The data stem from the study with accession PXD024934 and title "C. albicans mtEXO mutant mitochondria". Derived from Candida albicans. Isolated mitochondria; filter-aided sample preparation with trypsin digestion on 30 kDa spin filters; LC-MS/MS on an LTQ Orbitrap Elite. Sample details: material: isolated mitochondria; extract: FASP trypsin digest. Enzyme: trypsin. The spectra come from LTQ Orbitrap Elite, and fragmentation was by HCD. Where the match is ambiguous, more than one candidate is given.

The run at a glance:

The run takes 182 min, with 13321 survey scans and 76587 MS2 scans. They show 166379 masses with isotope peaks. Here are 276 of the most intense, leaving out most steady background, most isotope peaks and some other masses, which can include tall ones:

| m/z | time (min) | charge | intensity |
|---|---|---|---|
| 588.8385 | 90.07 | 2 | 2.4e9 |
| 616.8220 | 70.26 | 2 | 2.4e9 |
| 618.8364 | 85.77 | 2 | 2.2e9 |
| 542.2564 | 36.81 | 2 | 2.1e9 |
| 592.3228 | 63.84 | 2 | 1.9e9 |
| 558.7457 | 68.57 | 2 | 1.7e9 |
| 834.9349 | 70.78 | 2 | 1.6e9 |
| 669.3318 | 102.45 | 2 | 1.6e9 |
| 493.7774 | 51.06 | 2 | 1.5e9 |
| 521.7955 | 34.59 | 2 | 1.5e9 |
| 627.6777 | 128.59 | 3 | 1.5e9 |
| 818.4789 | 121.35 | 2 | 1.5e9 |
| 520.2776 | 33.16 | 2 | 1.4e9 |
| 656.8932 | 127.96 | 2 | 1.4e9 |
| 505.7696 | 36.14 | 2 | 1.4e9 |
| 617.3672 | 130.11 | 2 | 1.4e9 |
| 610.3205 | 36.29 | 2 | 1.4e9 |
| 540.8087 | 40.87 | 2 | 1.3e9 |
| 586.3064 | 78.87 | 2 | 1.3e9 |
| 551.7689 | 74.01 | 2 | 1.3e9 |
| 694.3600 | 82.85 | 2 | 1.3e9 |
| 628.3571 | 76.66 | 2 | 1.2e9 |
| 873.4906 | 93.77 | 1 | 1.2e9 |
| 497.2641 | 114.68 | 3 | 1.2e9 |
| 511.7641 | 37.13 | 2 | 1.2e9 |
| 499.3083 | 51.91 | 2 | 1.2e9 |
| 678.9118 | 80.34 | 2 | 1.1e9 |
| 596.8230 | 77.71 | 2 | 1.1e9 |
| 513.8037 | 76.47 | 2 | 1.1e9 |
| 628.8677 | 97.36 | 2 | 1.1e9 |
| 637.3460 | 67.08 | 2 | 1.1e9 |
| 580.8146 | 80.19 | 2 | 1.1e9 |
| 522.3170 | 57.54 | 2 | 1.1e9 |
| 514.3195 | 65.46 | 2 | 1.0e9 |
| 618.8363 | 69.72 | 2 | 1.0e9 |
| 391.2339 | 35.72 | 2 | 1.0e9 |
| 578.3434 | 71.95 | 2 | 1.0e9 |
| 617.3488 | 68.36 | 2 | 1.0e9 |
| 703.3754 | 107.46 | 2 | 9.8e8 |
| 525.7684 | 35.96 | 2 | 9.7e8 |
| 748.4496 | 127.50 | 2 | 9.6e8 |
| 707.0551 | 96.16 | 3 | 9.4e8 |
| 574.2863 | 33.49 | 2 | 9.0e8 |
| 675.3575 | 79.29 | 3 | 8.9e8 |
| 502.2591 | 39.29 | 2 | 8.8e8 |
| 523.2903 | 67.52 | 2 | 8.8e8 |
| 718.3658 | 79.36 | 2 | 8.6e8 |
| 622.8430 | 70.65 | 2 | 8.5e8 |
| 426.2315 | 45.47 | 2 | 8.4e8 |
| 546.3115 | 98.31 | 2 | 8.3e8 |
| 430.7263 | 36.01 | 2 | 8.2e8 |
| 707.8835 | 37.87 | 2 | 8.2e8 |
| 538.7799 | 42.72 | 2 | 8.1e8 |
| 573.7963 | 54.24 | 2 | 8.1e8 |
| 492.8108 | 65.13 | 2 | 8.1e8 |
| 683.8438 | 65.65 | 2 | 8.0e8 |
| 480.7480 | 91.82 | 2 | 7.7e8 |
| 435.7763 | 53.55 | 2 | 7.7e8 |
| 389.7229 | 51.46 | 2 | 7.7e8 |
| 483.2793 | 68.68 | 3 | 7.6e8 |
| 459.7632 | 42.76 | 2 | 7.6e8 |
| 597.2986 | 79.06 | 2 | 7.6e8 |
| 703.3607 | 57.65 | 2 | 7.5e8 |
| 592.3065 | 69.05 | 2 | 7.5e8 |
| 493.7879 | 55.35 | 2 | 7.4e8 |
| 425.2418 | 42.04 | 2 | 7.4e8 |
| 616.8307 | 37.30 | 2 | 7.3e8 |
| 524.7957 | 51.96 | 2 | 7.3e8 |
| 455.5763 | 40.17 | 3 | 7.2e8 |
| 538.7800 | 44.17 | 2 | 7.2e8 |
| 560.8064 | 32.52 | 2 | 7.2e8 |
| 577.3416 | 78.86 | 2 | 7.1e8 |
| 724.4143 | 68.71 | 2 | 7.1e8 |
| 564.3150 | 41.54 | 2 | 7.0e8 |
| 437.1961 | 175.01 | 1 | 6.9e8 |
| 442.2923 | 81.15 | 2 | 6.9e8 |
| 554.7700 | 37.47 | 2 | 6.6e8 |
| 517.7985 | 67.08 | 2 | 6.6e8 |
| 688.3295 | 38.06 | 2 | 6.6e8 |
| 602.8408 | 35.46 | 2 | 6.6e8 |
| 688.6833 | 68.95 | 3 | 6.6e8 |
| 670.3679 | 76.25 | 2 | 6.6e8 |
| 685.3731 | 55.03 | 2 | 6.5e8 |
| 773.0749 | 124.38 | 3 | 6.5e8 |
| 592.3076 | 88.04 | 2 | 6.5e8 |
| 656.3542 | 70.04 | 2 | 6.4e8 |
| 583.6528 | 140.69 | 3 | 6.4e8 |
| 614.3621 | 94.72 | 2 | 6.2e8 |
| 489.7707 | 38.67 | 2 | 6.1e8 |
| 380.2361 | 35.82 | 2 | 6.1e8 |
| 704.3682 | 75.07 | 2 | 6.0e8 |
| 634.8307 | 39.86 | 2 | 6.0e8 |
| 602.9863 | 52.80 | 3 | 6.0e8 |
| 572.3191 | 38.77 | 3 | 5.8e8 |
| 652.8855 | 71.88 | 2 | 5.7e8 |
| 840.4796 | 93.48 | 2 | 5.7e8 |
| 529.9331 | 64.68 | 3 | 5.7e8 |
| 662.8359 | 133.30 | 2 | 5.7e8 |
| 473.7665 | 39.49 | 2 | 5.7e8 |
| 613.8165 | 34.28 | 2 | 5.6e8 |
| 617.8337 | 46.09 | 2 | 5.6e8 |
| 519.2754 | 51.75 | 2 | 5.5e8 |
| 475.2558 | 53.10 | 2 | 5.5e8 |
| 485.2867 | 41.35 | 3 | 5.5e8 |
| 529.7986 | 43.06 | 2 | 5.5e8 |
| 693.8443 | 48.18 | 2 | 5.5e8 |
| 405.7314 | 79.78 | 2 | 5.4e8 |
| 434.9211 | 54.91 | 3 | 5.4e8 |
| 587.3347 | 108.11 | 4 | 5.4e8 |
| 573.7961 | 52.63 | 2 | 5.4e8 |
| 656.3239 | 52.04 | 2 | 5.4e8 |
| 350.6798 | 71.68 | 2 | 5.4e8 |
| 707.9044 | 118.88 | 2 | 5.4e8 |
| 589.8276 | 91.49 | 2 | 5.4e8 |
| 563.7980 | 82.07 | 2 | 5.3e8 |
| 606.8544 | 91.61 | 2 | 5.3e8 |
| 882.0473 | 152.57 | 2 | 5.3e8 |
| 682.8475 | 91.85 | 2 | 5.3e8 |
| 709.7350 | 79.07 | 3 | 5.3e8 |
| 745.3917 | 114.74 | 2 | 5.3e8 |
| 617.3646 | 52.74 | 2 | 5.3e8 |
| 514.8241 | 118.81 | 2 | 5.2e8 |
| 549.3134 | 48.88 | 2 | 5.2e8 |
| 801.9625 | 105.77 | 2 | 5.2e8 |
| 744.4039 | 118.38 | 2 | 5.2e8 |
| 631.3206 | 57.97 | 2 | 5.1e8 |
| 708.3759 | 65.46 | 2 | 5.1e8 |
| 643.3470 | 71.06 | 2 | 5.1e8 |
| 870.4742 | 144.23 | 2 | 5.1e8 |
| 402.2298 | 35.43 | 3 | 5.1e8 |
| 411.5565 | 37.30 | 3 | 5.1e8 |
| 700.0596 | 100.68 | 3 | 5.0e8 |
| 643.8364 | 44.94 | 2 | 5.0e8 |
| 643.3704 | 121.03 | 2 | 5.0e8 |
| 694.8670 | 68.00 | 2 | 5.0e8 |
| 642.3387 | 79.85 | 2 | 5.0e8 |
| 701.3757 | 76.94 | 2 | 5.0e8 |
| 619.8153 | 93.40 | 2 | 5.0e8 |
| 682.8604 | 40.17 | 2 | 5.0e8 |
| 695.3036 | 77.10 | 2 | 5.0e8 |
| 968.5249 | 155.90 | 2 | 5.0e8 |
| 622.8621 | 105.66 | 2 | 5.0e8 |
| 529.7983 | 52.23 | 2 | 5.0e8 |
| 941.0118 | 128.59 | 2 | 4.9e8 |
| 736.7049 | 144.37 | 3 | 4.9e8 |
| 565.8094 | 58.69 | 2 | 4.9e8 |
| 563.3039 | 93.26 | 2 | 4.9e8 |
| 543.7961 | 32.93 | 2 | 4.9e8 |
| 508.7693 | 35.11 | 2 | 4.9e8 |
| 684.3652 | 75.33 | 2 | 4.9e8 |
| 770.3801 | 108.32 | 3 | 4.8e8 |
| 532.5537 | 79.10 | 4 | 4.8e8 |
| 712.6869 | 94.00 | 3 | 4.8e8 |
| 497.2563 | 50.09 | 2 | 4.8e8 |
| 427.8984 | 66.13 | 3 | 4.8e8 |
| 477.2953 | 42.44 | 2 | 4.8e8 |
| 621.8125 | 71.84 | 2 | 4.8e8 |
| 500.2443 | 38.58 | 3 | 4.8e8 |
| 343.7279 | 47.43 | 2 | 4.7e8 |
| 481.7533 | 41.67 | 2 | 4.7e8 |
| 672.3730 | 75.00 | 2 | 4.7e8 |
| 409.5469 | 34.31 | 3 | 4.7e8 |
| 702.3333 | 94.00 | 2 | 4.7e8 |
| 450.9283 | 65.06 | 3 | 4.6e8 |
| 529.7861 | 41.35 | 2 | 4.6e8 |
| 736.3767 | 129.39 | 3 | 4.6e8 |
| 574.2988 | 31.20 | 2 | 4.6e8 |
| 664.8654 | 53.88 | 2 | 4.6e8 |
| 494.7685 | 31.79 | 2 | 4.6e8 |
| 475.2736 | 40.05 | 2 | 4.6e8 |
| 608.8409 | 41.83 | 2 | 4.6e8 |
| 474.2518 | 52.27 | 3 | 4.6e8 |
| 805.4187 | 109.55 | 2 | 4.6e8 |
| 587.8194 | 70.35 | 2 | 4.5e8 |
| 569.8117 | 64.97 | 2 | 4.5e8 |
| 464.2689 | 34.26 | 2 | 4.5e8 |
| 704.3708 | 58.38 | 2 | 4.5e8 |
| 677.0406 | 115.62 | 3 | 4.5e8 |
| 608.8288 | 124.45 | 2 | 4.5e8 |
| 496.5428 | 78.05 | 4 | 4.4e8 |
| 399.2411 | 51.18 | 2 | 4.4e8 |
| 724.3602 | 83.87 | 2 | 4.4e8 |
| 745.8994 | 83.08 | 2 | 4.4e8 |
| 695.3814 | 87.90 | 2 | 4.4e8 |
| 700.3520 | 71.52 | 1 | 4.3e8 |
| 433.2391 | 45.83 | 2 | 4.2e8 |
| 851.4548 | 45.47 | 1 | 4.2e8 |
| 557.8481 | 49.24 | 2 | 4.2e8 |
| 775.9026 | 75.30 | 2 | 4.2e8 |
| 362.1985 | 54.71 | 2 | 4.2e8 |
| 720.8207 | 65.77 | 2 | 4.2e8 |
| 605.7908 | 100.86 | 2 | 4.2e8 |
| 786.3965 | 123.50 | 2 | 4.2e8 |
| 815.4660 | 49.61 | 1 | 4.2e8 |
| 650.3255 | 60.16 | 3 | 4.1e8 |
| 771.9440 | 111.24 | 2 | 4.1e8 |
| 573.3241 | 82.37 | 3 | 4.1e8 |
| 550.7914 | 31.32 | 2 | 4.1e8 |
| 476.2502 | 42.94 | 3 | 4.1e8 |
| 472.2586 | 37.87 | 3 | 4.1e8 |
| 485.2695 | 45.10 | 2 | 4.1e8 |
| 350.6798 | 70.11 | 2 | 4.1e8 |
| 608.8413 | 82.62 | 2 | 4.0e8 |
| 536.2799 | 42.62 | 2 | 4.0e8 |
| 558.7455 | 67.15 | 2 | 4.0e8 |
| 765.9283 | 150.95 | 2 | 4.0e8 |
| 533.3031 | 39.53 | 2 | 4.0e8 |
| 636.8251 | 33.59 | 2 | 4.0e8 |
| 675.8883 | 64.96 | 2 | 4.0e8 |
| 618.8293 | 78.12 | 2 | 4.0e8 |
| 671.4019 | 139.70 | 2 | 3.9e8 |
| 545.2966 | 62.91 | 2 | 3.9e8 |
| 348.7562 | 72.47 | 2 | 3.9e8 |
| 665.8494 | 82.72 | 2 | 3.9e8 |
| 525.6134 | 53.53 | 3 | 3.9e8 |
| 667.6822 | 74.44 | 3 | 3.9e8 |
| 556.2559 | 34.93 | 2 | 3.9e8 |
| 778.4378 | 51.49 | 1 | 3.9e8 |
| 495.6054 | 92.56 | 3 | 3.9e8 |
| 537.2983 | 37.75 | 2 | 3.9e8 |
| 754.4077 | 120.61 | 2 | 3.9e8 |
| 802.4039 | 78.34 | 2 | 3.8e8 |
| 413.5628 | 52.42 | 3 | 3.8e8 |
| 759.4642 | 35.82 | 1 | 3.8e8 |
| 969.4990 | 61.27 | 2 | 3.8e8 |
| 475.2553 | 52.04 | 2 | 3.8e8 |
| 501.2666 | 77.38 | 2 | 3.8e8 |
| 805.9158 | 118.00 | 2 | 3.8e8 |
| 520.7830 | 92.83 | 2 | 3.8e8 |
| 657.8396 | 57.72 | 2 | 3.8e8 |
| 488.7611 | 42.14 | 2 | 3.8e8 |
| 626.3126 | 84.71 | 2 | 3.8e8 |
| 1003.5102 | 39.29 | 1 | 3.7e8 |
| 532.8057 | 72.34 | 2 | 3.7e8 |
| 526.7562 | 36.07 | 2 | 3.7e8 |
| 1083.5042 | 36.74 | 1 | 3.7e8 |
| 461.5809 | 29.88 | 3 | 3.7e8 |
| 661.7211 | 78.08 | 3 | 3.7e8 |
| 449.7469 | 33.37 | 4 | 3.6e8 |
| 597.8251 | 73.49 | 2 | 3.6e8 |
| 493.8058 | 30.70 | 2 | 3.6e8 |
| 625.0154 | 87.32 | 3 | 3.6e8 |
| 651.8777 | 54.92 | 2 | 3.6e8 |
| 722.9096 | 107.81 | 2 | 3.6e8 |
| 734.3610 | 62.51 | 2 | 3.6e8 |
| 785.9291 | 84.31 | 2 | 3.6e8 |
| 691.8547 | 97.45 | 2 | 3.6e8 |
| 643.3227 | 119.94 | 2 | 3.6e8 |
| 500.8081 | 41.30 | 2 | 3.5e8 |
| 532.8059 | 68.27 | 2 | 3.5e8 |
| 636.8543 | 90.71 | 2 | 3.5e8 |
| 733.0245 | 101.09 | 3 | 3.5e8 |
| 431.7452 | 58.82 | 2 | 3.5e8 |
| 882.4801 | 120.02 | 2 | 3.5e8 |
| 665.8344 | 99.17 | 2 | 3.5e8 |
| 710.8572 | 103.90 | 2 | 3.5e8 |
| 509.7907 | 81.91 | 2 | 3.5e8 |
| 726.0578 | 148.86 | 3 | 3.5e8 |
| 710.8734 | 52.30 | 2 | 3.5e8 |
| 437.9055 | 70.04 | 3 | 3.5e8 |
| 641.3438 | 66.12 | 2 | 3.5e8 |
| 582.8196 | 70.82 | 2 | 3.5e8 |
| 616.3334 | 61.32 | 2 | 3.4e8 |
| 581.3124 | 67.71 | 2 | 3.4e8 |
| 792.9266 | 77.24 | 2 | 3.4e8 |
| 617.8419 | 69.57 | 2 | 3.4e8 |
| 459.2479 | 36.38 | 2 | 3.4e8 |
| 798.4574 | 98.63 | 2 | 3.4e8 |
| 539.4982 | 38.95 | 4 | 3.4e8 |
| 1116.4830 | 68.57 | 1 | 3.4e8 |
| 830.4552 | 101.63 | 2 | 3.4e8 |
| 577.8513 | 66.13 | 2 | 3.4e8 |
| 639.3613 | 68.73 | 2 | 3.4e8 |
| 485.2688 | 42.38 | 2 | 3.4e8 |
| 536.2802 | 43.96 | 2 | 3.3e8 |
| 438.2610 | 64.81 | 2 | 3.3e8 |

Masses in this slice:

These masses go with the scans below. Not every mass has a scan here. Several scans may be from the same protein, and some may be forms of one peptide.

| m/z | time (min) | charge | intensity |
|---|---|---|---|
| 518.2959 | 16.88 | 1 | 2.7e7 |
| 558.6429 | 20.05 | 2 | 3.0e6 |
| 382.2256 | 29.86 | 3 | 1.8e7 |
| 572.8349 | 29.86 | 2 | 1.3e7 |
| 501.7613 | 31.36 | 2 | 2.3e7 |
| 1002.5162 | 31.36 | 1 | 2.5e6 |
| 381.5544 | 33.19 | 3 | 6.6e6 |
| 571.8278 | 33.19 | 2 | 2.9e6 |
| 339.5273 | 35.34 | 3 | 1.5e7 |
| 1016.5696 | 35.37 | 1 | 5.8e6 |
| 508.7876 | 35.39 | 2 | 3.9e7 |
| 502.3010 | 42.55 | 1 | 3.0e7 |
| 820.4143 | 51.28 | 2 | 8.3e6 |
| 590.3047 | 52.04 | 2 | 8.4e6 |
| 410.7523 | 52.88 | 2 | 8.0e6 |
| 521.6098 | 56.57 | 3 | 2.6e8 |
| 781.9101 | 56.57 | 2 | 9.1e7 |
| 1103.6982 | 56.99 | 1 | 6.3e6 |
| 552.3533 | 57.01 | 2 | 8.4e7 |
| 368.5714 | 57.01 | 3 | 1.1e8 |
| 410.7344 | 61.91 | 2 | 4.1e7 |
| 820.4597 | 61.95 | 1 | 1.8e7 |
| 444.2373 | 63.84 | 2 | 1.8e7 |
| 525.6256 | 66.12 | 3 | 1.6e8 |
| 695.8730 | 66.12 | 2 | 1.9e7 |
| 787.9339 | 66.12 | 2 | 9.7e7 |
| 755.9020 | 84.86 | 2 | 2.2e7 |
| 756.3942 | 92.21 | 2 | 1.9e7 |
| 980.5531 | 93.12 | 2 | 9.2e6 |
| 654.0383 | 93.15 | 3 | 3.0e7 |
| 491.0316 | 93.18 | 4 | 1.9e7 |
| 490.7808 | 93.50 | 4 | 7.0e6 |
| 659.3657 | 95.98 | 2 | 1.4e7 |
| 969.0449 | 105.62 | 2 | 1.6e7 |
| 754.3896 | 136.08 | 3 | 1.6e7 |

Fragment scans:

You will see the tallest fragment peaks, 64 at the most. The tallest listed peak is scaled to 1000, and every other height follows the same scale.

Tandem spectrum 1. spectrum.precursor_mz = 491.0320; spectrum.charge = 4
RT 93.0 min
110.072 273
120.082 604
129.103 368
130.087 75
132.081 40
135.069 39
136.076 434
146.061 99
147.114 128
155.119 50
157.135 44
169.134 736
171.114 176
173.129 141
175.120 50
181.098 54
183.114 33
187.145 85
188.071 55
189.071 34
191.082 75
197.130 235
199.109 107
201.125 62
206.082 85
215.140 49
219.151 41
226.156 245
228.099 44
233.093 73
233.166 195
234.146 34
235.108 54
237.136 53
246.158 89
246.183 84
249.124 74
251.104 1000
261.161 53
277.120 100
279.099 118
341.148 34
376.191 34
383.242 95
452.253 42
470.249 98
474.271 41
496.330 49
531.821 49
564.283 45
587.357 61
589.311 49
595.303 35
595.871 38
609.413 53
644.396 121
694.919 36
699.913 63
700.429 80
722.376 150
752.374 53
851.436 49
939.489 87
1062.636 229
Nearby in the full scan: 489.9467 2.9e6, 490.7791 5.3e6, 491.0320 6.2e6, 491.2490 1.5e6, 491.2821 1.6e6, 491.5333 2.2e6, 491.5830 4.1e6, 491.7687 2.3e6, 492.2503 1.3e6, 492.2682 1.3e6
Matched peaks: 110.072 Imm-H, 129.103 y1-H2O, 130.087 y1-NH3, 136.076 Imm-Y, 147.114 y1, 246.183 y2, 251.104 a2, 279.099 b2, 341.148 internal PNE, 383.242 y3, 496.330 y4, 531.821 y9++, 587.357 y10-NH3++, 595.871 y10++, 609.413 y5, 644.396 y11++, 694.919 y12++, 1062.636 y9
Peptide: DYPVPTPKPNELLIHVK at M+1 (firm, 99%)
Protein: Alcohol dehydrogenase 1 (ADH1, P43067)

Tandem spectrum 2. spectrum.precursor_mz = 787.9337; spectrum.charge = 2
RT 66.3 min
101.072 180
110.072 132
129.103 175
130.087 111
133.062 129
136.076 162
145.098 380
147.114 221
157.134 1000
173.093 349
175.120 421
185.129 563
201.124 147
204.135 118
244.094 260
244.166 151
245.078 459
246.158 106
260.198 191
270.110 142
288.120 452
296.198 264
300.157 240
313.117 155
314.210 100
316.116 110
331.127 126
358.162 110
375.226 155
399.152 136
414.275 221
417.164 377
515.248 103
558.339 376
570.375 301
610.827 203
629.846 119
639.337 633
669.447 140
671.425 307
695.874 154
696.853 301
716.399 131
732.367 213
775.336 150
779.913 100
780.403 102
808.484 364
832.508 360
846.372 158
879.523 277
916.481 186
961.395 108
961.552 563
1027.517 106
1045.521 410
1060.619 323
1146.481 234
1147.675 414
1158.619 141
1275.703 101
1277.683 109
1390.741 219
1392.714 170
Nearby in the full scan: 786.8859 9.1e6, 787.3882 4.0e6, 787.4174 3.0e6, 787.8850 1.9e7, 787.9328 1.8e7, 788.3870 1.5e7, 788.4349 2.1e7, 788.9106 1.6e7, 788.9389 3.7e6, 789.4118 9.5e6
Matched peaks: 101.072 Imm-Q, 129.103 y1-H2O, 130.087 y1-NH3, 136.076 Imm-Y, 147.114 y1, 157.134 a2, 185.129 b2, 204.135 y2, 300.157 b3, 313.117 internal DQS-H2O, 331.127 internal DQS, 414.275 y4, 515.248 b5, 570.375 y5, 629.846 y11-NH3++, 669.447 y6, 695.874 y12++, 832.508 y7, 961.552 y8, 1060.619 y9, 1275.703 y11, 1390.741 y12
Peptide: AIDQSVEYVRPLGK (firm, 99%)
Protein: Alcohol dehydrogenase 1 (ADH1, P43067)
Probable second peptide in the scan: TADEIEEANQVDIK/2 at m/z 787.88, with 173.093 b2, 260.198 y2, 288.120 b3, 375.226 y3, 417.164 b4, 716.399 y6, 916.481 y8, 1045.521 y9

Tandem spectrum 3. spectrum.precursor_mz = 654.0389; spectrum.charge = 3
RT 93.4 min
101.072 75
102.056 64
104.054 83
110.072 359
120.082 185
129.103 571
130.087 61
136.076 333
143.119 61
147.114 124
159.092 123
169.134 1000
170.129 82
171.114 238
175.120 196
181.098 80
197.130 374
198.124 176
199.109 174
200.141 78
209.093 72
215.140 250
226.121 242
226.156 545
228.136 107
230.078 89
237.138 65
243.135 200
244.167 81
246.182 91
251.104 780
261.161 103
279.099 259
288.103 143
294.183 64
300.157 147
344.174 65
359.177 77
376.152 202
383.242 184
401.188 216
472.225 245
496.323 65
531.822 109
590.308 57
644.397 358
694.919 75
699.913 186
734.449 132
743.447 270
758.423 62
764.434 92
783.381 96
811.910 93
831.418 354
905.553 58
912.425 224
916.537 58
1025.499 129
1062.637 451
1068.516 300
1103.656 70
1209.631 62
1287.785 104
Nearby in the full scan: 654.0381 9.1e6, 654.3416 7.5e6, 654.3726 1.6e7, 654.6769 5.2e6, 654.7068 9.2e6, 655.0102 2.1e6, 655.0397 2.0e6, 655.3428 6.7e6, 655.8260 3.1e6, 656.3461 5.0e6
Matched peaks: 102.056 Imm-E, 110.072 Imm-H, 129.103 y1-H2O, 130.087 y1-NH3, 136.076 Imm-Y, 147.114 y1, 246.182 y2, 251.104 a2, 279.099 b2, 294.183 internal PVP, 376.152 b3, 383.242 y3, 496.323 y4, 531.822 y9++, 644.397 y11++, 694.919 y12++, 743.447 y13++, 1062.637 y9, 1287.785 y11
Peptide: DYPVPTPKPNELLIHVK (firm, 99%)
Protein: Alcohol dehydrogenase 1 (ADH1, P43067)

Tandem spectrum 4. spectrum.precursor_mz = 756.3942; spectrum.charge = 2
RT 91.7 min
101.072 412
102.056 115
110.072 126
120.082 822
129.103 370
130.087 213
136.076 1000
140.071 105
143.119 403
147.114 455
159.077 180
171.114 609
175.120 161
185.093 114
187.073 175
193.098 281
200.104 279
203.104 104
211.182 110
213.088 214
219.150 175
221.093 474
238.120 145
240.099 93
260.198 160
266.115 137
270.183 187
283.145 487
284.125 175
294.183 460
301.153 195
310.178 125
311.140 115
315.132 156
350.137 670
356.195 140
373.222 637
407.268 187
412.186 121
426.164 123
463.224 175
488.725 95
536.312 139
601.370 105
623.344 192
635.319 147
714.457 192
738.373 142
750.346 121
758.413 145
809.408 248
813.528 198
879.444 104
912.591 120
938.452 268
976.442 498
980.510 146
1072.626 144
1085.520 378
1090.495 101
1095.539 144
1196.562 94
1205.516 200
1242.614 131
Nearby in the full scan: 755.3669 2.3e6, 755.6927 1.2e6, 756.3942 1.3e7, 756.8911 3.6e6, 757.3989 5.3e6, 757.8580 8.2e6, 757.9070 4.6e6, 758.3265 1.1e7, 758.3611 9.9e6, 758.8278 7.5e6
Matched peaks: 101.072 Imm-Q, 120.082 Imm-F, 129.103 y1-H2O, 130.087 y1-NH3, 136.076 Imm-Y, 143.119 a2, 147.114 y1, 171.114 b2, 270.183 b3, 310.178 y2, 356.195 internal GGQL, 463.224 internal VFDT, 980.510 y9, 1095.539 y10, 1242.614 y11
Peptide: AVVFDTN[Deamidated]GGQLVYK (fair, 80%); alternatively AVVFDTNGGQ[Deamidated]LVYK (speculative, 5%)
Localization is not certain.
Protein: Alcohol dehydrogenase 1 (ADH1, P43067)

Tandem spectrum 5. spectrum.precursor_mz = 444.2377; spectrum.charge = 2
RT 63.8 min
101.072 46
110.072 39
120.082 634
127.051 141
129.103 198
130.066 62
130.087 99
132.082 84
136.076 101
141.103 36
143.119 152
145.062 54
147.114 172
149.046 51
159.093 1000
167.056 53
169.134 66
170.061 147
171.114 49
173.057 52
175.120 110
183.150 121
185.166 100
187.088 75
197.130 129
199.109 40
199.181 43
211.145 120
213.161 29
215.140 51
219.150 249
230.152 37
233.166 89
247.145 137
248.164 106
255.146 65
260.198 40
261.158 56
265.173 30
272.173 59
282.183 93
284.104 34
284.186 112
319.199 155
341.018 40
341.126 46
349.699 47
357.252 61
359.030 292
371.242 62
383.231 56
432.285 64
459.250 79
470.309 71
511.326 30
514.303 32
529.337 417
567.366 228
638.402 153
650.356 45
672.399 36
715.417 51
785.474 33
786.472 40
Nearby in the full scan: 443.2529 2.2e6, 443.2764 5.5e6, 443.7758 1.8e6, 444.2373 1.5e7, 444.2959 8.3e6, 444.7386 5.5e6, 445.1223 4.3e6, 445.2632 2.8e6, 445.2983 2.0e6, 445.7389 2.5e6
Matched peaks: 129.103 y1-H2O, 130.087 y1-NH3, 145.062 a2, 147.114 y1, 159.093 Imm-W, 173.057 b2, 230.152 y2-H2O, 248.164 y2, 265.173 y5++, 282.183 internal PLA, 319.199 y3, 341.126 b3-H2O, 349.699 y6-NH3++, 383.231 internal PLAT, 432.285 y4, 511.326 y5-H2O, 529.337 y5, 715.417 y6
Peptide: GDWPLATK (firm, 99%)
Protein: Alcohol dehydrogenase 1 (ADH1, P43067) (or a close relative)

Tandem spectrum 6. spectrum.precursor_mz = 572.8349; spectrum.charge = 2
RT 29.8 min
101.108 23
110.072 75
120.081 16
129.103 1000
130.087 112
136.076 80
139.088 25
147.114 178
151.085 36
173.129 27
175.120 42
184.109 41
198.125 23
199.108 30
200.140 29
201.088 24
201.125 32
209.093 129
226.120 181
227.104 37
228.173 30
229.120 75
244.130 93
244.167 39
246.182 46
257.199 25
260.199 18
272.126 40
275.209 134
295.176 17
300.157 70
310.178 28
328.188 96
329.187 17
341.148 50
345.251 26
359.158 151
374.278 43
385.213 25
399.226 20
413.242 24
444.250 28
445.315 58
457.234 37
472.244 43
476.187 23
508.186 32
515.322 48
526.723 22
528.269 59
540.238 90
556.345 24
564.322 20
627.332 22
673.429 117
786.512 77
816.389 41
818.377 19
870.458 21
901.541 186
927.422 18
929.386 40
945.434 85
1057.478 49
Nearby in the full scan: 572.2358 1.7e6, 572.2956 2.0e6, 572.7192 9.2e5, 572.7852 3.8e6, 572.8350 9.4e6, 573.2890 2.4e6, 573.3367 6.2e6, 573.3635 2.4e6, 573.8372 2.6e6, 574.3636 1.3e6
Matched peaks: 101.108 Imm-K, 129.103 y1-H2O, 130.087 y1-NH3, 147.114 y1, 226.120 b2-H2O, 227.104 b2-NH3, 244.130 b2, 257.199 y2-H2O, 275.209 y2, 300.157 internal VEA, 328.188 internal DIV, 341.148 b3-H2O, 359.158 b3, 374.278 y3, 399.226 internal VEAV, 413.242 internal IVEA, 444.250 a4, 445.315 y4, 457.234 internal DIVE, 472.244 b4, 515.322 y9++, 556.345 y5-H2O, 564.322 precursor-NH3++, 673.429 y6, 786.512 y7, 870.458 b8, 901.541 y8
Peptide: DKDIVEAVKK (firm, 99%)
Protein: Alcohol dehydrogenase 1 (ADH1, P43067)

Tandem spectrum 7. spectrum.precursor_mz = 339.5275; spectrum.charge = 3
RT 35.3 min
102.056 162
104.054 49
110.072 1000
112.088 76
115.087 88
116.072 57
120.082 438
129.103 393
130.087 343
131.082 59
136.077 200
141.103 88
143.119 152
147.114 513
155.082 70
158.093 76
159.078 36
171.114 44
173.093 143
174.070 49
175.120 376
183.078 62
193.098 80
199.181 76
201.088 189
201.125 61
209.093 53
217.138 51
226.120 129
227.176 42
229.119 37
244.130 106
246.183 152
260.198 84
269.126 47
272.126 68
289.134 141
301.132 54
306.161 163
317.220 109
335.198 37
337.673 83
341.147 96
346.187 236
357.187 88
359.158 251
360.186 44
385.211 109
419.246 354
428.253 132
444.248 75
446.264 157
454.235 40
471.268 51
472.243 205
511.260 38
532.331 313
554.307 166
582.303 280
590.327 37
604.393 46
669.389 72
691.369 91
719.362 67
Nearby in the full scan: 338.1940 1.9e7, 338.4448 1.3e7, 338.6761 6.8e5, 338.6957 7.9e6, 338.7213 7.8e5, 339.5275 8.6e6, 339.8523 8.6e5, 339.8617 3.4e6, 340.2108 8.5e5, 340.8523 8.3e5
Relative to scan 6, this peptide measures about 128.09 Da lighter. Shared peaks include scan 6's b2, b3, b4 and y1. Moved by the same mass: scan 6's y3 to 246.183 (y2 here), y4 to 317.220 (y3 here).
Matched peaks: 102.056 Imm-E, 129.103 y1-H2O, 130.087 y1-NH3, 147.114 y1, 226.120 b2-H2O, 244.130 b2, 246.183 y2, 317.220 y3, 341.147 b3-H2O, 359.158 b3, 428.253 y4-H2O, 444.248 a4, 446.264 y4, 454.235 b4-H2O, 472.243 b4
Peptide: DKDIVEAVK (firm, 99%)
Protein: Alcohol dehydrogenase 1 (ADH1, P43067)

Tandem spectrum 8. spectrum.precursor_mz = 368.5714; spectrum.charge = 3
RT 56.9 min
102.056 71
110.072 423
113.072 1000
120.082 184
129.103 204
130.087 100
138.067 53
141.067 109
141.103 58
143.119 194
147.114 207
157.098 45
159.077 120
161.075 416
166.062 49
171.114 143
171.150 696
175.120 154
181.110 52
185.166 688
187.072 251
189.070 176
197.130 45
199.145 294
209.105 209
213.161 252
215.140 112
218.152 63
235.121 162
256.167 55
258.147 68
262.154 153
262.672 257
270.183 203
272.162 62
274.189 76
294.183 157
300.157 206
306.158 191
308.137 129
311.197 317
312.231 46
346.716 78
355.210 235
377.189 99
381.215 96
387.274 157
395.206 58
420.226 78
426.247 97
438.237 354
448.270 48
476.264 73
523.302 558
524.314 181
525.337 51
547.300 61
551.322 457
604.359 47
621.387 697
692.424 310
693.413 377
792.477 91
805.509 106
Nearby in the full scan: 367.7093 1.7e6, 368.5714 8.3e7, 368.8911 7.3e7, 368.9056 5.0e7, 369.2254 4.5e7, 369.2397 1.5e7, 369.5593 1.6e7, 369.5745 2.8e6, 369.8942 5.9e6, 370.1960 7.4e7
Matched peaks: 110.072 Imm-H, 129.103 y1-H2O, 130.087 y1-NH3, 147.114 y1, 171.150 a2, 199.145 b2, 218.152 y2, 262.154 y5++, 270.183 internal LVG, 306.158 internal PAH, 312.231 b3, 355.210 y3, 426.247 y4, 523.302 y5, 693.413 y7, 792.477 y8
Peptide: VVLVGLPAHAK (firm, 99%)
Protein: Alcohol dehydrogenase 1 (ADH1, P43067)
Probable second peptide in the scan: LGEIAPHLVR/3 at m/z 368.89, with 171.114 b2, 175.120 y1, 274.189 y2, 300.157 b3, 387.274 y3, 621.387 y5, 692.424 y6, 805.509 y7

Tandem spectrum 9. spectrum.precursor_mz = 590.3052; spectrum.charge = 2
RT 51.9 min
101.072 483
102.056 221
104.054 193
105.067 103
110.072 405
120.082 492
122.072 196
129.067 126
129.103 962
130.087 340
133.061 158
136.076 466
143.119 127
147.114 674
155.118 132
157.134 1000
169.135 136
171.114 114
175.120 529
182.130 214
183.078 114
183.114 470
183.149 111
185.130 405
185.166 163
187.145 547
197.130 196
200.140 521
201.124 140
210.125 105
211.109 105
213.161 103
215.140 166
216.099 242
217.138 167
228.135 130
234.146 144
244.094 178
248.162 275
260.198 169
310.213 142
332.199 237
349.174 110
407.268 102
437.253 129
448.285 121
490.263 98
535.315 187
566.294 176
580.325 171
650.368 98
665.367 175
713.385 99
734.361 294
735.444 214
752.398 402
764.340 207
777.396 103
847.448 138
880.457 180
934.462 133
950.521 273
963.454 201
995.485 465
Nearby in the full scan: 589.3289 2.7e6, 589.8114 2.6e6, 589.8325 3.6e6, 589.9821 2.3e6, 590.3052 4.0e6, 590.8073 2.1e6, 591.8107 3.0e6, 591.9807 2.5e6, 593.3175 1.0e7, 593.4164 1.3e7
Against scan 2, this peptide measures about 395.26 Da lighter. Recurring here: scan 2's b2. Moved by the same mass: scan 2's y5 to 175.120 (y1 here), y7 to 437.253 (y3 here), y8 to 566.294 (y4 here), y9 to 665.367 (y5 here), y11 to 880.457 (y7 here).
Matched peaks: 101.072 Imm-Q, 102.056 Imm-E, 136.076 Imm-Y, 157.134 a2, 175.120 y1, 185.130 b2, 437.253 y3, 566.294 y4, 665.367 y5, 752.398 y6, 880.457 y7, 995.485 y8
Peptide: AIDQSVEYVR (firm, 99%)
Protein: Alcohol dehydrogenase 1 (ADH1, P43067)

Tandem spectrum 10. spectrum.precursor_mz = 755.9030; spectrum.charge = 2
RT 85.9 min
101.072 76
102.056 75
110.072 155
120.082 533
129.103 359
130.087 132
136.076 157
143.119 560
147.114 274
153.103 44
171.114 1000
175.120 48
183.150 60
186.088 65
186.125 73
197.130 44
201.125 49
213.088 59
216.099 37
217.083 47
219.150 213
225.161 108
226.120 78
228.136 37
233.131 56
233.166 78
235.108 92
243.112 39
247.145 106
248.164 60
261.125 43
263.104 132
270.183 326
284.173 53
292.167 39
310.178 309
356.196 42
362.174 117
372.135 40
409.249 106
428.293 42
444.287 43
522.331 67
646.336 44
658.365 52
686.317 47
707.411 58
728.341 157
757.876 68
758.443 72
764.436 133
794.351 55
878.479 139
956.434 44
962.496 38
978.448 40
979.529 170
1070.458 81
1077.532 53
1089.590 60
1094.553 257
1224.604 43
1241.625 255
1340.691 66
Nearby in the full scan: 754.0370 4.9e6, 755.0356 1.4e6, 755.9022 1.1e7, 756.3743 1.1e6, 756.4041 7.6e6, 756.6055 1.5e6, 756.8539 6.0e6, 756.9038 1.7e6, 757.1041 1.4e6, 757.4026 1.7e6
Matched peaks: 101.072 Imm-Q, 120.082 Imm-F, 129.103 y1-H2O, 130.087 y1-NH3, 136.076 Imm-Y, 143.119 a2, 147.114 y1, 153.103 b2-H2O, 171.114 b2, 186.088 internal GQ, 216.099 internal TN, 217.083 internal DT, 219.150 internal VF-CO, 235.108 internal FD-CO, 243.112 internal GGQ, 247.145 internal VF, 263.104 internal FD, 270.183 b3, 292.167 y2-H2O, 310.178 y2, 356.196 internal GGQL, 362.174 internal VFD, 409.249 y3, 522.331 y4, 707.411 y6, 764.436 y7, 878.479 y8, 962.496 y9-NH3, 979.529 y9, 1077.532 y10-NH3, 1094.553 y10, 1224.604 y11-NH3, 1241.625 y11, 1340.691 y12
Peptide: AVVFDTNGGQLVYK (firm, 99%)
Protein: Alcohol dehydrogenase 1 (ADH1, P43067)

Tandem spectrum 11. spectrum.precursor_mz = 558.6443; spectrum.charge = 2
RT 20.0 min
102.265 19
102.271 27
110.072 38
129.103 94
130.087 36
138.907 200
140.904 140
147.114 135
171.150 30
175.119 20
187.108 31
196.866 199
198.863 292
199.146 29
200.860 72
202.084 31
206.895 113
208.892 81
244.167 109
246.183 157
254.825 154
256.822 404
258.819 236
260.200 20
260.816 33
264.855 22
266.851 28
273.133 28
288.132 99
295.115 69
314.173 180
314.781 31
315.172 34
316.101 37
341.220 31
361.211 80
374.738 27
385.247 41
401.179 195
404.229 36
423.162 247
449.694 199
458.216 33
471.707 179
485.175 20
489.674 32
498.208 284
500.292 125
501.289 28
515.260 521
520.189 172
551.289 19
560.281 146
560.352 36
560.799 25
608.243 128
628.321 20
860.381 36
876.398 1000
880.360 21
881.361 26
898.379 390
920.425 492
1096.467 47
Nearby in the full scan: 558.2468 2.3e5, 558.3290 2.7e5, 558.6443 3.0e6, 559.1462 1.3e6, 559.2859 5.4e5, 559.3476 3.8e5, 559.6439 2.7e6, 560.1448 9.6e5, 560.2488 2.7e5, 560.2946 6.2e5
Matched peaks: no assignments
Peptide: unknown

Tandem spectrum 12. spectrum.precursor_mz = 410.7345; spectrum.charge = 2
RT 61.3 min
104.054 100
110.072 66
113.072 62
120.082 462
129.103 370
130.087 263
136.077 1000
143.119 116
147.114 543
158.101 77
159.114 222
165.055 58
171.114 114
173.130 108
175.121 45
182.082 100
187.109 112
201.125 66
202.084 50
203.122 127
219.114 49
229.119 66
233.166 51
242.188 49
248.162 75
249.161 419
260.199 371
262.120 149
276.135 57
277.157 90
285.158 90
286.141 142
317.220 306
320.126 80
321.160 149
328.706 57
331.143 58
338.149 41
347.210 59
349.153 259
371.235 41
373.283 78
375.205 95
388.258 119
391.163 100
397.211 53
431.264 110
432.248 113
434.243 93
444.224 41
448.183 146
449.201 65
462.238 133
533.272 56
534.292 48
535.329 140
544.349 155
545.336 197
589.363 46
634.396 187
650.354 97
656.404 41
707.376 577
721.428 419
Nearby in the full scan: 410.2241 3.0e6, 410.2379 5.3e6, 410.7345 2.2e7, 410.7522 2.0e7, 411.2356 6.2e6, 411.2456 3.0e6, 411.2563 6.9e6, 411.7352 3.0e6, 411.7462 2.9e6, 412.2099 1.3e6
Matched peaks: 120.082 Imm-F, 129.103 y1-H2O, 130.087 y1-NH3, 143.119 a2, 147.114 y1, 171.114 b2, 242.188 y2-H2O, 260.199 y2, 276.135 internal FAG, 286.141 b3, 317.220 y3, 320.126 internal GDF, 371.235 y4-NH3, 388.258 y4, 391.163 internal GDFA, 535.329 y5, 650.354 y6, 707.376 y7
Peptide: IGDFAGIK (firm, 99%)
Protein: Alcohol dehydrogenase 1 (ADH1, P43067)

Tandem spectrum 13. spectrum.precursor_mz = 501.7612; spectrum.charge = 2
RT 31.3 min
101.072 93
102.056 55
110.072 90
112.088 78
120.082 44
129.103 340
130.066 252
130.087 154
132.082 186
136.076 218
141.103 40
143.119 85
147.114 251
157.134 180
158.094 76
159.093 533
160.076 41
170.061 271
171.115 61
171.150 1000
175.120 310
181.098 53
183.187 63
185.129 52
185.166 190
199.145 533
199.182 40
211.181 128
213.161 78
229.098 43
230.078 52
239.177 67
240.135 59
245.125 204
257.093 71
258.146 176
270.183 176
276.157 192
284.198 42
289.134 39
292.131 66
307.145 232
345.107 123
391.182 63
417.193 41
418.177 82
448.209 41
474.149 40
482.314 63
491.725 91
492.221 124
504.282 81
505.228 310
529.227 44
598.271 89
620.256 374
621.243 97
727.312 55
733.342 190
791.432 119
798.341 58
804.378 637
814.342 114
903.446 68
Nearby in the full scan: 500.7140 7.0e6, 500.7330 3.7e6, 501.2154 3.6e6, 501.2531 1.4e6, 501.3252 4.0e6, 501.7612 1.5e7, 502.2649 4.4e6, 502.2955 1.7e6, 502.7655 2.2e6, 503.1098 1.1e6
Matched peaks: 102.056 Imm-E, 129.103 y1-H2O, 130.087 y1-NH3, 143.119 internal VA-CO, 147.114 y1, 157.134 internal AI-CO, 171.115 internal VA, 171.150 a2, 185.129 internal AI, 199.145 b2, 230.078 internal DGG, 258.146 y2-H2O, 270.183 b3, 276.157 y2, 284.198 internal VAI, 345.107 internal DGGD, 391.182 y3, 448.209 y4, 505.228 y5, 620.256 y6, 733.342 y7, 804.378 y8, 903.446 y9
Peptide: VVAIDGGDEK (firm, 99%)
Protein: Alcohol dehydrogenase 1 (ADH1, P43067)

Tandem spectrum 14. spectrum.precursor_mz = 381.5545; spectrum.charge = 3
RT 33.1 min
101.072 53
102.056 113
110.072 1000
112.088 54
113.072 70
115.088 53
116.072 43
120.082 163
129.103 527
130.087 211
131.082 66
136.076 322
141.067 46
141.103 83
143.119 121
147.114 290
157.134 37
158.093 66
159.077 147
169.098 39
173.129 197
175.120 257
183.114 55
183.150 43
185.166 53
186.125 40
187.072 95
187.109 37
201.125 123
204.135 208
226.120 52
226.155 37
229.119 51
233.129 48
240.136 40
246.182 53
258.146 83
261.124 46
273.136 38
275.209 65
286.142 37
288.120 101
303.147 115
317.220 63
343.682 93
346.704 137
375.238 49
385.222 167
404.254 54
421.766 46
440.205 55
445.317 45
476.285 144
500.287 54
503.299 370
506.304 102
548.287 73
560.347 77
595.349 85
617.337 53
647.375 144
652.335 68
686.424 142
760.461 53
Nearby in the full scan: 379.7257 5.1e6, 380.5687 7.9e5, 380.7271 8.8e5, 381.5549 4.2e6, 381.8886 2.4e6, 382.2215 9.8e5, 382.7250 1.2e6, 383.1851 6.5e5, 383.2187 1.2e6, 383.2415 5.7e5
Matched peaks: 110.072 Imm-H, 112.088 Imm-R-NH3, 136.076 Imm-Y, 158.093 y1-NH3, 175.120 y1, 229.119 b3++, 273.136 a2, 375.238 y3, 421.766 y7++, 440.205 b3-NH3, 476.285 y4, 503.299 y8++, 686.424 y6
Peptide: HYRPITSLR (firm, 99%)
Protein: Major facilitator superfamily (MFS) profile domain-containing protein (CAALFM_C101750WA, A0A1D8PCJ5)

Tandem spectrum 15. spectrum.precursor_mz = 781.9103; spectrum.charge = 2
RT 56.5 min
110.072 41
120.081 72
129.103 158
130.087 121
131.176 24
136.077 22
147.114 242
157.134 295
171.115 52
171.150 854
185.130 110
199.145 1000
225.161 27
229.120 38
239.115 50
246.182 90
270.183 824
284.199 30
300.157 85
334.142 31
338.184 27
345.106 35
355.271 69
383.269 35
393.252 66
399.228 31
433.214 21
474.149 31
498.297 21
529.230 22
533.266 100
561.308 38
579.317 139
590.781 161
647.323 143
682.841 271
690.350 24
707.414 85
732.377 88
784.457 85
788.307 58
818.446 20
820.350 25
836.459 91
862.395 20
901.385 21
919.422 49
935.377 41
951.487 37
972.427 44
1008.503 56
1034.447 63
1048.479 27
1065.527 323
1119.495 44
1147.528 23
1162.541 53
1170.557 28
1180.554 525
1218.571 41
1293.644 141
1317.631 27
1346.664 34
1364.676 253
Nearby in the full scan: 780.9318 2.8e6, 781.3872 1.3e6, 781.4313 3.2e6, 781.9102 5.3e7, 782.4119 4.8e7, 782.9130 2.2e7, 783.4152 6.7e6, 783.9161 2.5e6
Relative to scan 13, this peptide measures about 560.30 Da heavier. Recurring here: scan 13's b2, b3 and y1. Moved by the same mass: scan 13's y2 to 836.459 (y7 here), y3 to 951.487 (y8 here), y4 to 1008.503 (y9 here), y5 to 1065.527 (y10 here), y6 to 1180.554 (y11 here).
Matched peaks: 120.081 Imm-F, 129.103 y1-H2O, 130.087 y1-NH3, 147.114 y1, 157.134 internal AI-CO, 171.115 internal VA, 171.150 a2, 185.130 internal AI, 199.145 b2, 229.120 internal ID, 246.182 y2, 270.183 b3, 284.199 internal VAI, 300.157 internal AID, 334.142 internal GEF, 345.106 internal DGGD, 355.271 a4, 383.269 b4, 393.252 y3, 399.228 internal VAID, 433.214 internal GEFV, 498.297 b5, 533.266 y10++, 561.308 y5-H2O, 579.317 y5, 590.781 y11++, 647.323 y12++, 682.841 y13++, 707.414 y6, 732.377 y14++, 818.446 y7-H2O, 836.459 y7, 951.487 y8, 1008.503 y9, 1065.527 y10, 1162.541 y11-H2O, 1180.554 y11, 1293.644 y12, 1317.631 b13, 1346.664 y13-H2O, 1364.676 y13
Peptide: VVAIDGGDEKGEFVK (firm, 99%)
Protein: Alcohol dehydrogenase 1 (ADH1, P43067)

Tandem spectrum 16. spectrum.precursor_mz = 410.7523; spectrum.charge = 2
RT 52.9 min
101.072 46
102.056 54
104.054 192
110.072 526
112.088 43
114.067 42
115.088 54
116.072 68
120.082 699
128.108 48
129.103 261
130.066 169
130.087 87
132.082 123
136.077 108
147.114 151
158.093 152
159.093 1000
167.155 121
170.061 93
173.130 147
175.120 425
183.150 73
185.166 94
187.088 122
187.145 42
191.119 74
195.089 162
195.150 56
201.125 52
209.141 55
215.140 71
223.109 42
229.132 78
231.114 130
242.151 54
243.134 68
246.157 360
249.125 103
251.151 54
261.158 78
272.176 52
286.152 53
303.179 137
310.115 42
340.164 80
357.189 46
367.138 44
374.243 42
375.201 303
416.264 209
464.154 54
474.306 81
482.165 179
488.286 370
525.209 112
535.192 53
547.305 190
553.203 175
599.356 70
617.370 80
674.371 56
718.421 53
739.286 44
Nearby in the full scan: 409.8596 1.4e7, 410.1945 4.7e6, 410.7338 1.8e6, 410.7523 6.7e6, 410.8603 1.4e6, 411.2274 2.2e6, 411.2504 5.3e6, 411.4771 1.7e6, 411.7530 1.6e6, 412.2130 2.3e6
Matched peaks: no assignments
Peptide: not identified

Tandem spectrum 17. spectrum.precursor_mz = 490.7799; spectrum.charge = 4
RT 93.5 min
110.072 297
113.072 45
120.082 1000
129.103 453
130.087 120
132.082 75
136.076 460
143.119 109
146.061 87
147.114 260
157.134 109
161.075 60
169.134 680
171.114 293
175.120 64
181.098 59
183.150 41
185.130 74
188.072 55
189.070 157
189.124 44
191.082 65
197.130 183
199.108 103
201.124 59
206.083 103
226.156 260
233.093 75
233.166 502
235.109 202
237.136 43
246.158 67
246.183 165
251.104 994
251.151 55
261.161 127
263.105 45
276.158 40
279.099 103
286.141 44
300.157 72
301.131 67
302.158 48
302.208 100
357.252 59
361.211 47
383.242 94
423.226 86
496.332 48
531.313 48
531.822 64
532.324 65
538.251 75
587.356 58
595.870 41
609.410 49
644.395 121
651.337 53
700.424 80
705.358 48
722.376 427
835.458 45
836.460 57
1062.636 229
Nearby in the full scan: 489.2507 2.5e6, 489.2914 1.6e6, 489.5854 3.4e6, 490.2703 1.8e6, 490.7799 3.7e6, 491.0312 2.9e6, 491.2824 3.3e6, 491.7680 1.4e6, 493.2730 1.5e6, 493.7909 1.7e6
The same neutral mass as scan 3, at another charge and at about the same time. The peaks in common include scan 3's b2, y1, y2, y3, y4, y9, y9++ and y11++.
Matched peaks: 110.072 Imm-H, 129.103 y1-H2O, 130.087 y1-NH3, 136.076 Imm-Y, 147.114 y1, 246.183 y2, 251.104 a2, 279.099 b2, 383.242 y3, 496.332 y4, 531.822 y9++, 532.324 y9++ isotope, 587.356 y10-NH3++, 595.870 y10++, 609.410 y5, 644.395 y11++, 1062.636 y9
Peptide: DYPVPTPKPNELLIHVK (firm, 99%)
Protein: Alcohol dehydrogenase 1 (ADH1, P43067)

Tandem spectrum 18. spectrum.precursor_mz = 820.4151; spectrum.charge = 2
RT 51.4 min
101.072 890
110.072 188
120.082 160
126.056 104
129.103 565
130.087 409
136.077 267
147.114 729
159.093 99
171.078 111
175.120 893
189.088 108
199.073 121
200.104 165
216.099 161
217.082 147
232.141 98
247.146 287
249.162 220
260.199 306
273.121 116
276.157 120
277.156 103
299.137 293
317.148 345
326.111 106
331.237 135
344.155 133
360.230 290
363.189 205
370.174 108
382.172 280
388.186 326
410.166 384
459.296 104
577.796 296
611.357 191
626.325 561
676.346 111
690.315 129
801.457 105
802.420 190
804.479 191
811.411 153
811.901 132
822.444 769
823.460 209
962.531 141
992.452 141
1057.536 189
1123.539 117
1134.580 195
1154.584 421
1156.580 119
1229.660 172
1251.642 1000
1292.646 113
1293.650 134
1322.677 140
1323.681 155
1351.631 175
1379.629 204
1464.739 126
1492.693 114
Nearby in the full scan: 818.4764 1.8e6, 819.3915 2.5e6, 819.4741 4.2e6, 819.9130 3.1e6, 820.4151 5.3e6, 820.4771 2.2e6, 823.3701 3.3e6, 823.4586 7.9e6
Matched peaks: 110.072 Imm-H, 129.103 y1-H2O, 130.087 y1-NH3, 147.114 y1, 276.157 y2, 363.189 y3, 676.346 y14++, 1492.693 b16
Peptide: ATDGGPHGAINVSVSEK at M+1 (tentative, 45%)
Protein: Alcohol dehydrogenase 1 (ADH1, P43067), if the peptide is right

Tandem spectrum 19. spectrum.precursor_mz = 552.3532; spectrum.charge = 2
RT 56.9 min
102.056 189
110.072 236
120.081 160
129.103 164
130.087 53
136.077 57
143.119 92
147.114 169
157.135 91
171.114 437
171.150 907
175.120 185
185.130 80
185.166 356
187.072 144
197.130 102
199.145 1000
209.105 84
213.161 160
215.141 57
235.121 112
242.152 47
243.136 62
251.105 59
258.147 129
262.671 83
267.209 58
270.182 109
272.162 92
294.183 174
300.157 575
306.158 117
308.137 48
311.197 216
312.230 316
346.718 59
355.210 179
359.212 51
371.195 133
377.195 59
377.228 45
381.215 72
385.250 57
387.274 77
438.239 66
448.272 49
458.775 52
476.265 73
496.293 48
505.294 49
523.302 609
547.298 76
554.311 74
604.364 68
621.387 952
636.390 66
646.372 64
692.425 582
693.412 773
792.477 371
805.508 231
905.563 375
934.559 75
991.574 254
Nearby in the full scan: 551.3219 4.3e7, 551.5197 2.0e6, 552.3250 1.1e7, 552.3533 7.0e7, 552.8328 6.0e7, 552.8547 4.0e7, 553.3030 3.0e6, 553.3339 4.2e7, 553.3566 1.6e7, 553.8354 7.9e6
The same neutral mass as scan 8, at another charge and at about the same time. Recurring here: scan 8's b2, b3, y1, y3, y5, y7 and y8.
Matched peaks: 110.072 Imm-H, 129.103 y1-H2O, 130.087 y1-NH3, 147.114 y1, 171.150 a2, 185.166 internal VL-CO, 199.145 b2, 209.105 internal AH, 213.161 internal VL, 270.182 internal LVG, 306.158 internal PAH, 312.230 b3, 355.210 y3, 377.195 internal PAHA, 523.302 y5, 636.390 y6, 693.412 y7, 792.477 y8, 905.563 y9
Peptide: VVLVGLPAHAK (firm, 99%)
Protein: Alcohol dehydrogenase 1 (ADH1, P43067)
Probable second peptide in the scan: LGEIAPHLVR/2 at m/z 552.83, with 171.114 b2, 175.120 y1, 300.157 b3, 387.274 y3, 621.387 y5, 692.425 y6, 805.508 y7, 934.559 y8, 991.574 y9

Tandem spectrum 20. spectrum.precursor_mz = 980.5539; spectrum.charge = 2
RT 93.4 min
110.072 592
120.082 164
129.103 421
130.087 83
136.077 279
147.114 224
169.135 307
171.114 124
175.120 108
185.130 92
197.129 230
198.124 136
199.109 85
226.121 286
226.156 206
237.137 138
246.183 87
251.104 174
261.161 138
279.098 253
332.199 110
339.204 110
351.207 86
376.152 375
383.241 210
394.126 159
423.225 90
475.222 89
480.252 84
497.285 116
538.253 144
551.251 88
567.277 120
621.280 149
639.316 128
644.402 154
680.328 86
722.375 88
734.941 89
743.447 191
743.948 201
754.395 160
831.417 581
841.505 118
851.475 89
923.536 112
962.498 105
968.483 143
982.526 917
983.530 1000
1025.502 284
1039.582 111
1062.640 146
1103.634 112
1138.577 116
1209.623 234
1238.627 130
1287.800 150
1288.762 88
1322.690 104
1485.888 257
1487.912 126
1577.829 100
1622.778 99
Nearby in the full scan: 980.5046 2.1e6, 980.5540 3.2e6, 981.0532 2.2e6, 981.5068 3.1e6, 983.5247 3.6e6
The same neutral mass as scan 3, at another charge and at about the same time. Shared peaks include that scan's b3, y1, y2, y3, y9, y11, y11++ and y13++.
Matched peaks: 110.072 Imm-H, 129.103 y1-H2O, 130.087 y1-NH3, 136.077 Imm-Y, 147.114 y1, 246.183 y2, 251.104 a2, 279.098 b2, 376.152 b3, 383.241 y3, 475.222 b4, 644.402 y11++, 734.941 y13-NH3++, 743.447 y13++, 743.948 y13++ isotope, 841.505 y15++, 1062.640 y9, 1238.627 b11, 1287.800 y11, 1485.888 y13
Peptide: DYPVPTPKPNELLIHVK (firm, 99%)
Protein: Alcohol dehydrogenase 1 (ADH1, P43067)

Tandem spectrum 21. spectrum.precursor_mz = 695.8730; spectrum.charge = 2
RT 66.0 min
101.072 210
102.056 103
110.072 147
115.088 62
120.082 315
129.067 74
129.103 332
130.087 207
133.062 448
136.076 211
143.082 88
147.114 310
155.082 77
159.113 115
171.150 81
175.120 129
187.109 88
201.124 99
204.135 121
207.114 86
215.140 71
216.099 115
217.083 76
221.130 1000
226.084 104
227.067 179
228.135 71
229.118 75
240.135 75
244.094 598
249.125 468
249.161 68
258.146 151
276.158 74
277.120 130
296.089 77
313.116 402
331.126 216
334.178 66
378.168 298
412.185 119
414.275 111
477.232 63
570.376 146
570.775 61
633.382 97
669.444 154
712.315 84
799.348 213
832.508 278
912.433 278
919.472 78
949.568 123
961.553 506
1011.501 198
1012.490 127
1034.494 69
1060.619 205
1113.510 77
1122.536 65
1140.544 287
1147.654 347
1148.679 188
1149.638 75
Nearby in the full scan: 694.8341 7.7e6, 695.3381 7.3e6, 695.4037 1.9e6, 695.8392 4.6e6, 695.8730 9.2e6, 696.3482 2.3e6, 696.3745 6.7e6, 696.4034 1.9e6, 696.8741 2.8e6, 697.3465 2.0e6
Compared with scan 2, this peptide measures about 184.12 Da lighter. The two peak together, so the shorter may have broken off the longer in the ion source. Recurring here: that scan's y1, y2, y4, y5, y6, y7, y8 and y9. Moved by the same mass: scan 2's b5 to 331.126 (b3 here).
Matched peaks: 101.072 Imm-Q, 102.056 Imm-E, 129.103 y1-H2O, 130.087 y1-NH3, 136.076 Imm-Y, 147.114 y1, 187.109 y2-NH3, 204.135 y2, 216.099 a2, 226.084 b2-H2O, 227.067 b2-NH3, 244.094 b2, 313.116 b3-H2O, 331.126 b3, 412.185 b4-H2O, 414.275 y4, 570.376 y5, 669.444 y6, 832.508 y7, 961.553 y8, 1060.619 y9, 1147.654 y10
Peptide: DQSVEYVRPLGK (firm, 99%)
Protein: Alcohol dehydrogenase 1 (ADH1, P43067)

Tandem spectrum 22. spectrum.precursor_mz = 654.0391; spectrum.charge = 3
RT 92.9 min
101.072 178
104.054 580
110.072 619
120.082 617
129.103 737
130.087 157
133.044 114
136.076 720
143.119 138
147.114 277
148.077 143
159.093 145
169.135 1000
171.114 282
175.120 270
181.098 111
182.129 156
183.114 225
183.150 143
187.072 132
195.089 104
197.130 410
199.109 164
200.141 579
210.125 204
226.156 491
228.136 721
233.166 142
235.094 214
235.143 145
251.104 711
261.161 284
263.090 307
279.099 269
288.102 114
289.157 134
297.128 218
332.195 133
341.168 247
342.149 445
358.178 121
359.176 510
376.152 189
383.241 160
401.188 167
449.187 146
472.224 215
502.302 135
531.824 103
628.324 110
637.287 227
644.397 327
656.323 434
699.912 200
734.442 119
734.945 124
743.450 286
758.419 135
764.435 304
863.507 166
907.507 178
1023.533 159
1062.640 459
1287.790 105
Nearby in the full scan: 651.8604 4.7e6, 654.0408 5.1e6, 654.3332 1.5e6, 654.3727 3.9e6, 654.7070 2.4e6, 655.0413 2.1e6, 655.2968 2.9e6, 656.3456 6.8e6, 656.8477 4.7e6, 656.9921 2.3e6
The same precursor as scan 3. The peaks in common include that scan's b3, y1, y3, y9, y9++, y11, y11++ and y13++.
Matched peaks: 110.072 Imm-H, 129.103 y1-H2O, 130.087 y1-NH3, 136.076 Imm-Y, 147.114 y1, 251.104 a2, 279.099 b2, 376.152 b3, 383.241 y3, 531.824 y9++, 644.397 y11++, 734.442 y13-H2O++, 734.945 y13-H2O++ isotope, 743.450 y13++, 907.507 b16++, 1062.640 y9, 1287.790 y11
Peptide: DYPVPTPKPNELLIHVK (good, 90%)
Protein: Alcohol dehydrogenase 1 (ADH1, P43067)

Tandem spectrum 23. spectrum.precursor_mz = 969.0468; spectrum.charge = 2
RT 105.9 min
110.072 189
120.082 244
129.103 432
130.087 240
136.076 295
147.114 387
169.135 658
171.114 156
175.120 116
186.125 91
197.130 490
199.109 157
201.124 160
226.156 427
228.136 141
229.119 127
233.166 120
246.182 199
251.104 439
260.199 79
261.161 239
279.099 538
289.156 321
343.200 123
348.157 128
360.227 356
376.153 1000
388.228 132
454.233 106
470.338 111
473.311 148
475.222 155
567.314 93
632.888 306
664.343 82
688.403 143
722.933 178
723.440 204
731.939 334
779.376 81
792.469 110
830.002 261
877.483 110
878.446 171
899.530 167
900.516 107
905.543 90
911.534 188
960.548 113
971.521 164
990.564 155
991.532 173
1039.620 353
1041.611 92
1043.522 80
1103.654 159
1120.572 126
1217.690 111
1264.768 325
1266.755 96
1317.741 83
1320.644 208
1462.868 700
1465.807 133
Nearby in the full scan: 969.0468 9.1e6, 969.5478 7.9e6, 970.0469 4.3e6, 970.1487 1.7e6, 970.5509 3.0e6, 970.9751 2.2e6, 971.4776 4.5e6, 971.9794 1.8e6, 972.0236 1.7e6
Matched peaks: 129.103 y1-H2O, 130.087 y1-NH3, 136.076 Imm-Y, 147.114 y1, 169.135 internal PV-CO, 171.114 internal PT-CO, 197.130 internal PV, 199.109 internal PT, 226.156 internal PK, 228.136 internal IN, 246.182 y2, 251.104 a2, 279.099 b2, 343.200 y3-NH3, 348.157 a3, 360.227 y3, 376.153 b3, 454.233 internal PNEL, 473.311 y4, 475.222 b4, 567.314 internal PNELL, 632.888 y11++, 722.933 y13-H2O++, 723.440 y13-H2O++ isotope, 731.939 y13++, 830.002 y15++, 911.534 y16++, 1039.620 y9, 1264.768 y11, 1462.868 y13
Peptide: DYPVPTPKPNELLINVK (firm, 99%)
Protein: a variant or close relative of Alcohol dehydrogenase 1 (ADH1, P43067)

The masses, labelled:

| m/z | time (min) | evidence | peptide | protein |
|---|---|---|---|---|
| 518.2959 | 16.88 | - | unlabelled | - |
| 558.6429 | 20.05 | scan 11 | unlabelled | - |
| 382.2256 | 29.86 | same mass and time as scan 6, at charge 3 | DKDIVEAVKK | ADH1 |
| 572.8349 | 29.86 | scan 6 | DKDIVEAVKK | ADH1 |
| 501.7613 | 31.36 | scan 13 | VVAIDGGDEK | ADH1 |
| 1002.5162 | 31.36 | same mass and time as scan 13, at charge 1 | VVAIDGGDEK | ADH1 |
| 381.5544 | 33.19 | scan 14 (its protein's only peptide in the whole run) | HYRPITSLR | Major facilitator superfamily (MFS) profile domain-containing protein (A0A1D8PCJ5) (rests on one peptide) |
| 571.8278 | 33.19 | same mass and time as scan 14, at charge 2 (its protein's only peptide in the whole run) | HYRPITSLR | Major facilitator superfamily (MFS) profile domain-containing protein (A0A1D8PCJ5) (rests on one peptide) |
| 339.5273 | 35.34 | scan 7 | DKDIVEAVK | ADH1 |
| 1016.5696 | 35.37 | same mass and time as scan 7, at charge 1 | DKDIVEAVK | ADH1 |
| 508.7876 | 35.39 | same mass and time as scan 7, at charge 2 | DKDIVEAVK | ADH1 |
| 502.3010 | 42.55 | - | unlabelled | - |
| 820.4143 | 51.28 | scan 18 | ATDGGPHGAINVSVSEK at M+1 (only a guess) | ADH1, if the peptide is right |
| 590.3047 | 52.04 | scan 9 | AIDQSVEYVR | ADH1 |
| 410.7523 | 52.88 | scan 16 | unlabelled | - |
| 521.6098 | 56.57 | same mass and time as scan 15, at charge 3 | VVAIDGGDEKGEFVK | ADH1 |
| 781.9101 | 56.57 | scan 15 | VVAIDGGDEKGEFVK | ADH1 |
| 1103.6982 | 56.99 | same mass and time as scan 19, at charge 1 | VVLVGLPAHAK | ADH1 |
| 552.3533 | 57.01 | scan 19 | VVLVGLPAHAK | ADH1 |
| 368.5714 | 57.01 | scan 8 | VVLVGLPAHAK | ADH1 |
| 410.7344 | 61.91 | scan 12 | IGDFAGIK | ADH1 |
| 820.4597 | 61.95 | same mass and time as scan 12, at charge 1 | IGDFAGIK | ADH1 |
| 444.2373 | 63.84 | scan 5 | GDWPLATK | ADH1 (or a close relative) |
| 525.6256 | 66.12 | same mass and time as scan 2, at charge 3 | AIDQSVEYVRPLGK | ADH1 |
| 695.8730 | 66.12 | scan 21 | DQSVEYVRPLGK | ADH1 |
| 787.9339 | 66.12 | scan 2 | AIDQSVEYVRPLGK | ADH1 |
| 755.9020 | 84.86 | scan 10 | AVVFDTNGGQLVYK | ADH1 |
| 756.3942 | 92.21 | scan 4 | AVVFDTN[Deamidated]GGQLVYK (site uncertain) | ADH1 |
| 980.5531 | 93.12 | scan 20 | DYPVPTPKPNELLIHVK | ADH1 |
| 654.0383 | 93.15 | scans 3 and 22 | DYPVPTPKPNELLIHVK | ADH1 |
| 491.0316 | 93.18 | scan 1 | DYPVPTPKPNELLIHVK at M+1 | ADH1 |
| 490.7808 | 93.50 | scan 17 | DYPVPTPKPNELLIHVK | ADH1 |
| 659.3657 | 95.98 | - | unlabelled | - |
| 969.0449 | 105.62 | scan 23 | DYPVPTPKPNELLINVK | a variant or close relative of ADH1 |
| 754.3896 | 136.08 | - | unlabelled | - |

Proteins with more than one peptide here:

- Scans 1, 2, 3, 4, 5, 6, 7, 8, 9, 10, 12, 13, 15, 17, 19, 20, 21, 22 and 23: 13 peptides of Alcohol dehydrogenase 1 (ADH1, P43067) or of its close relatives. Scan 18 may belong here too.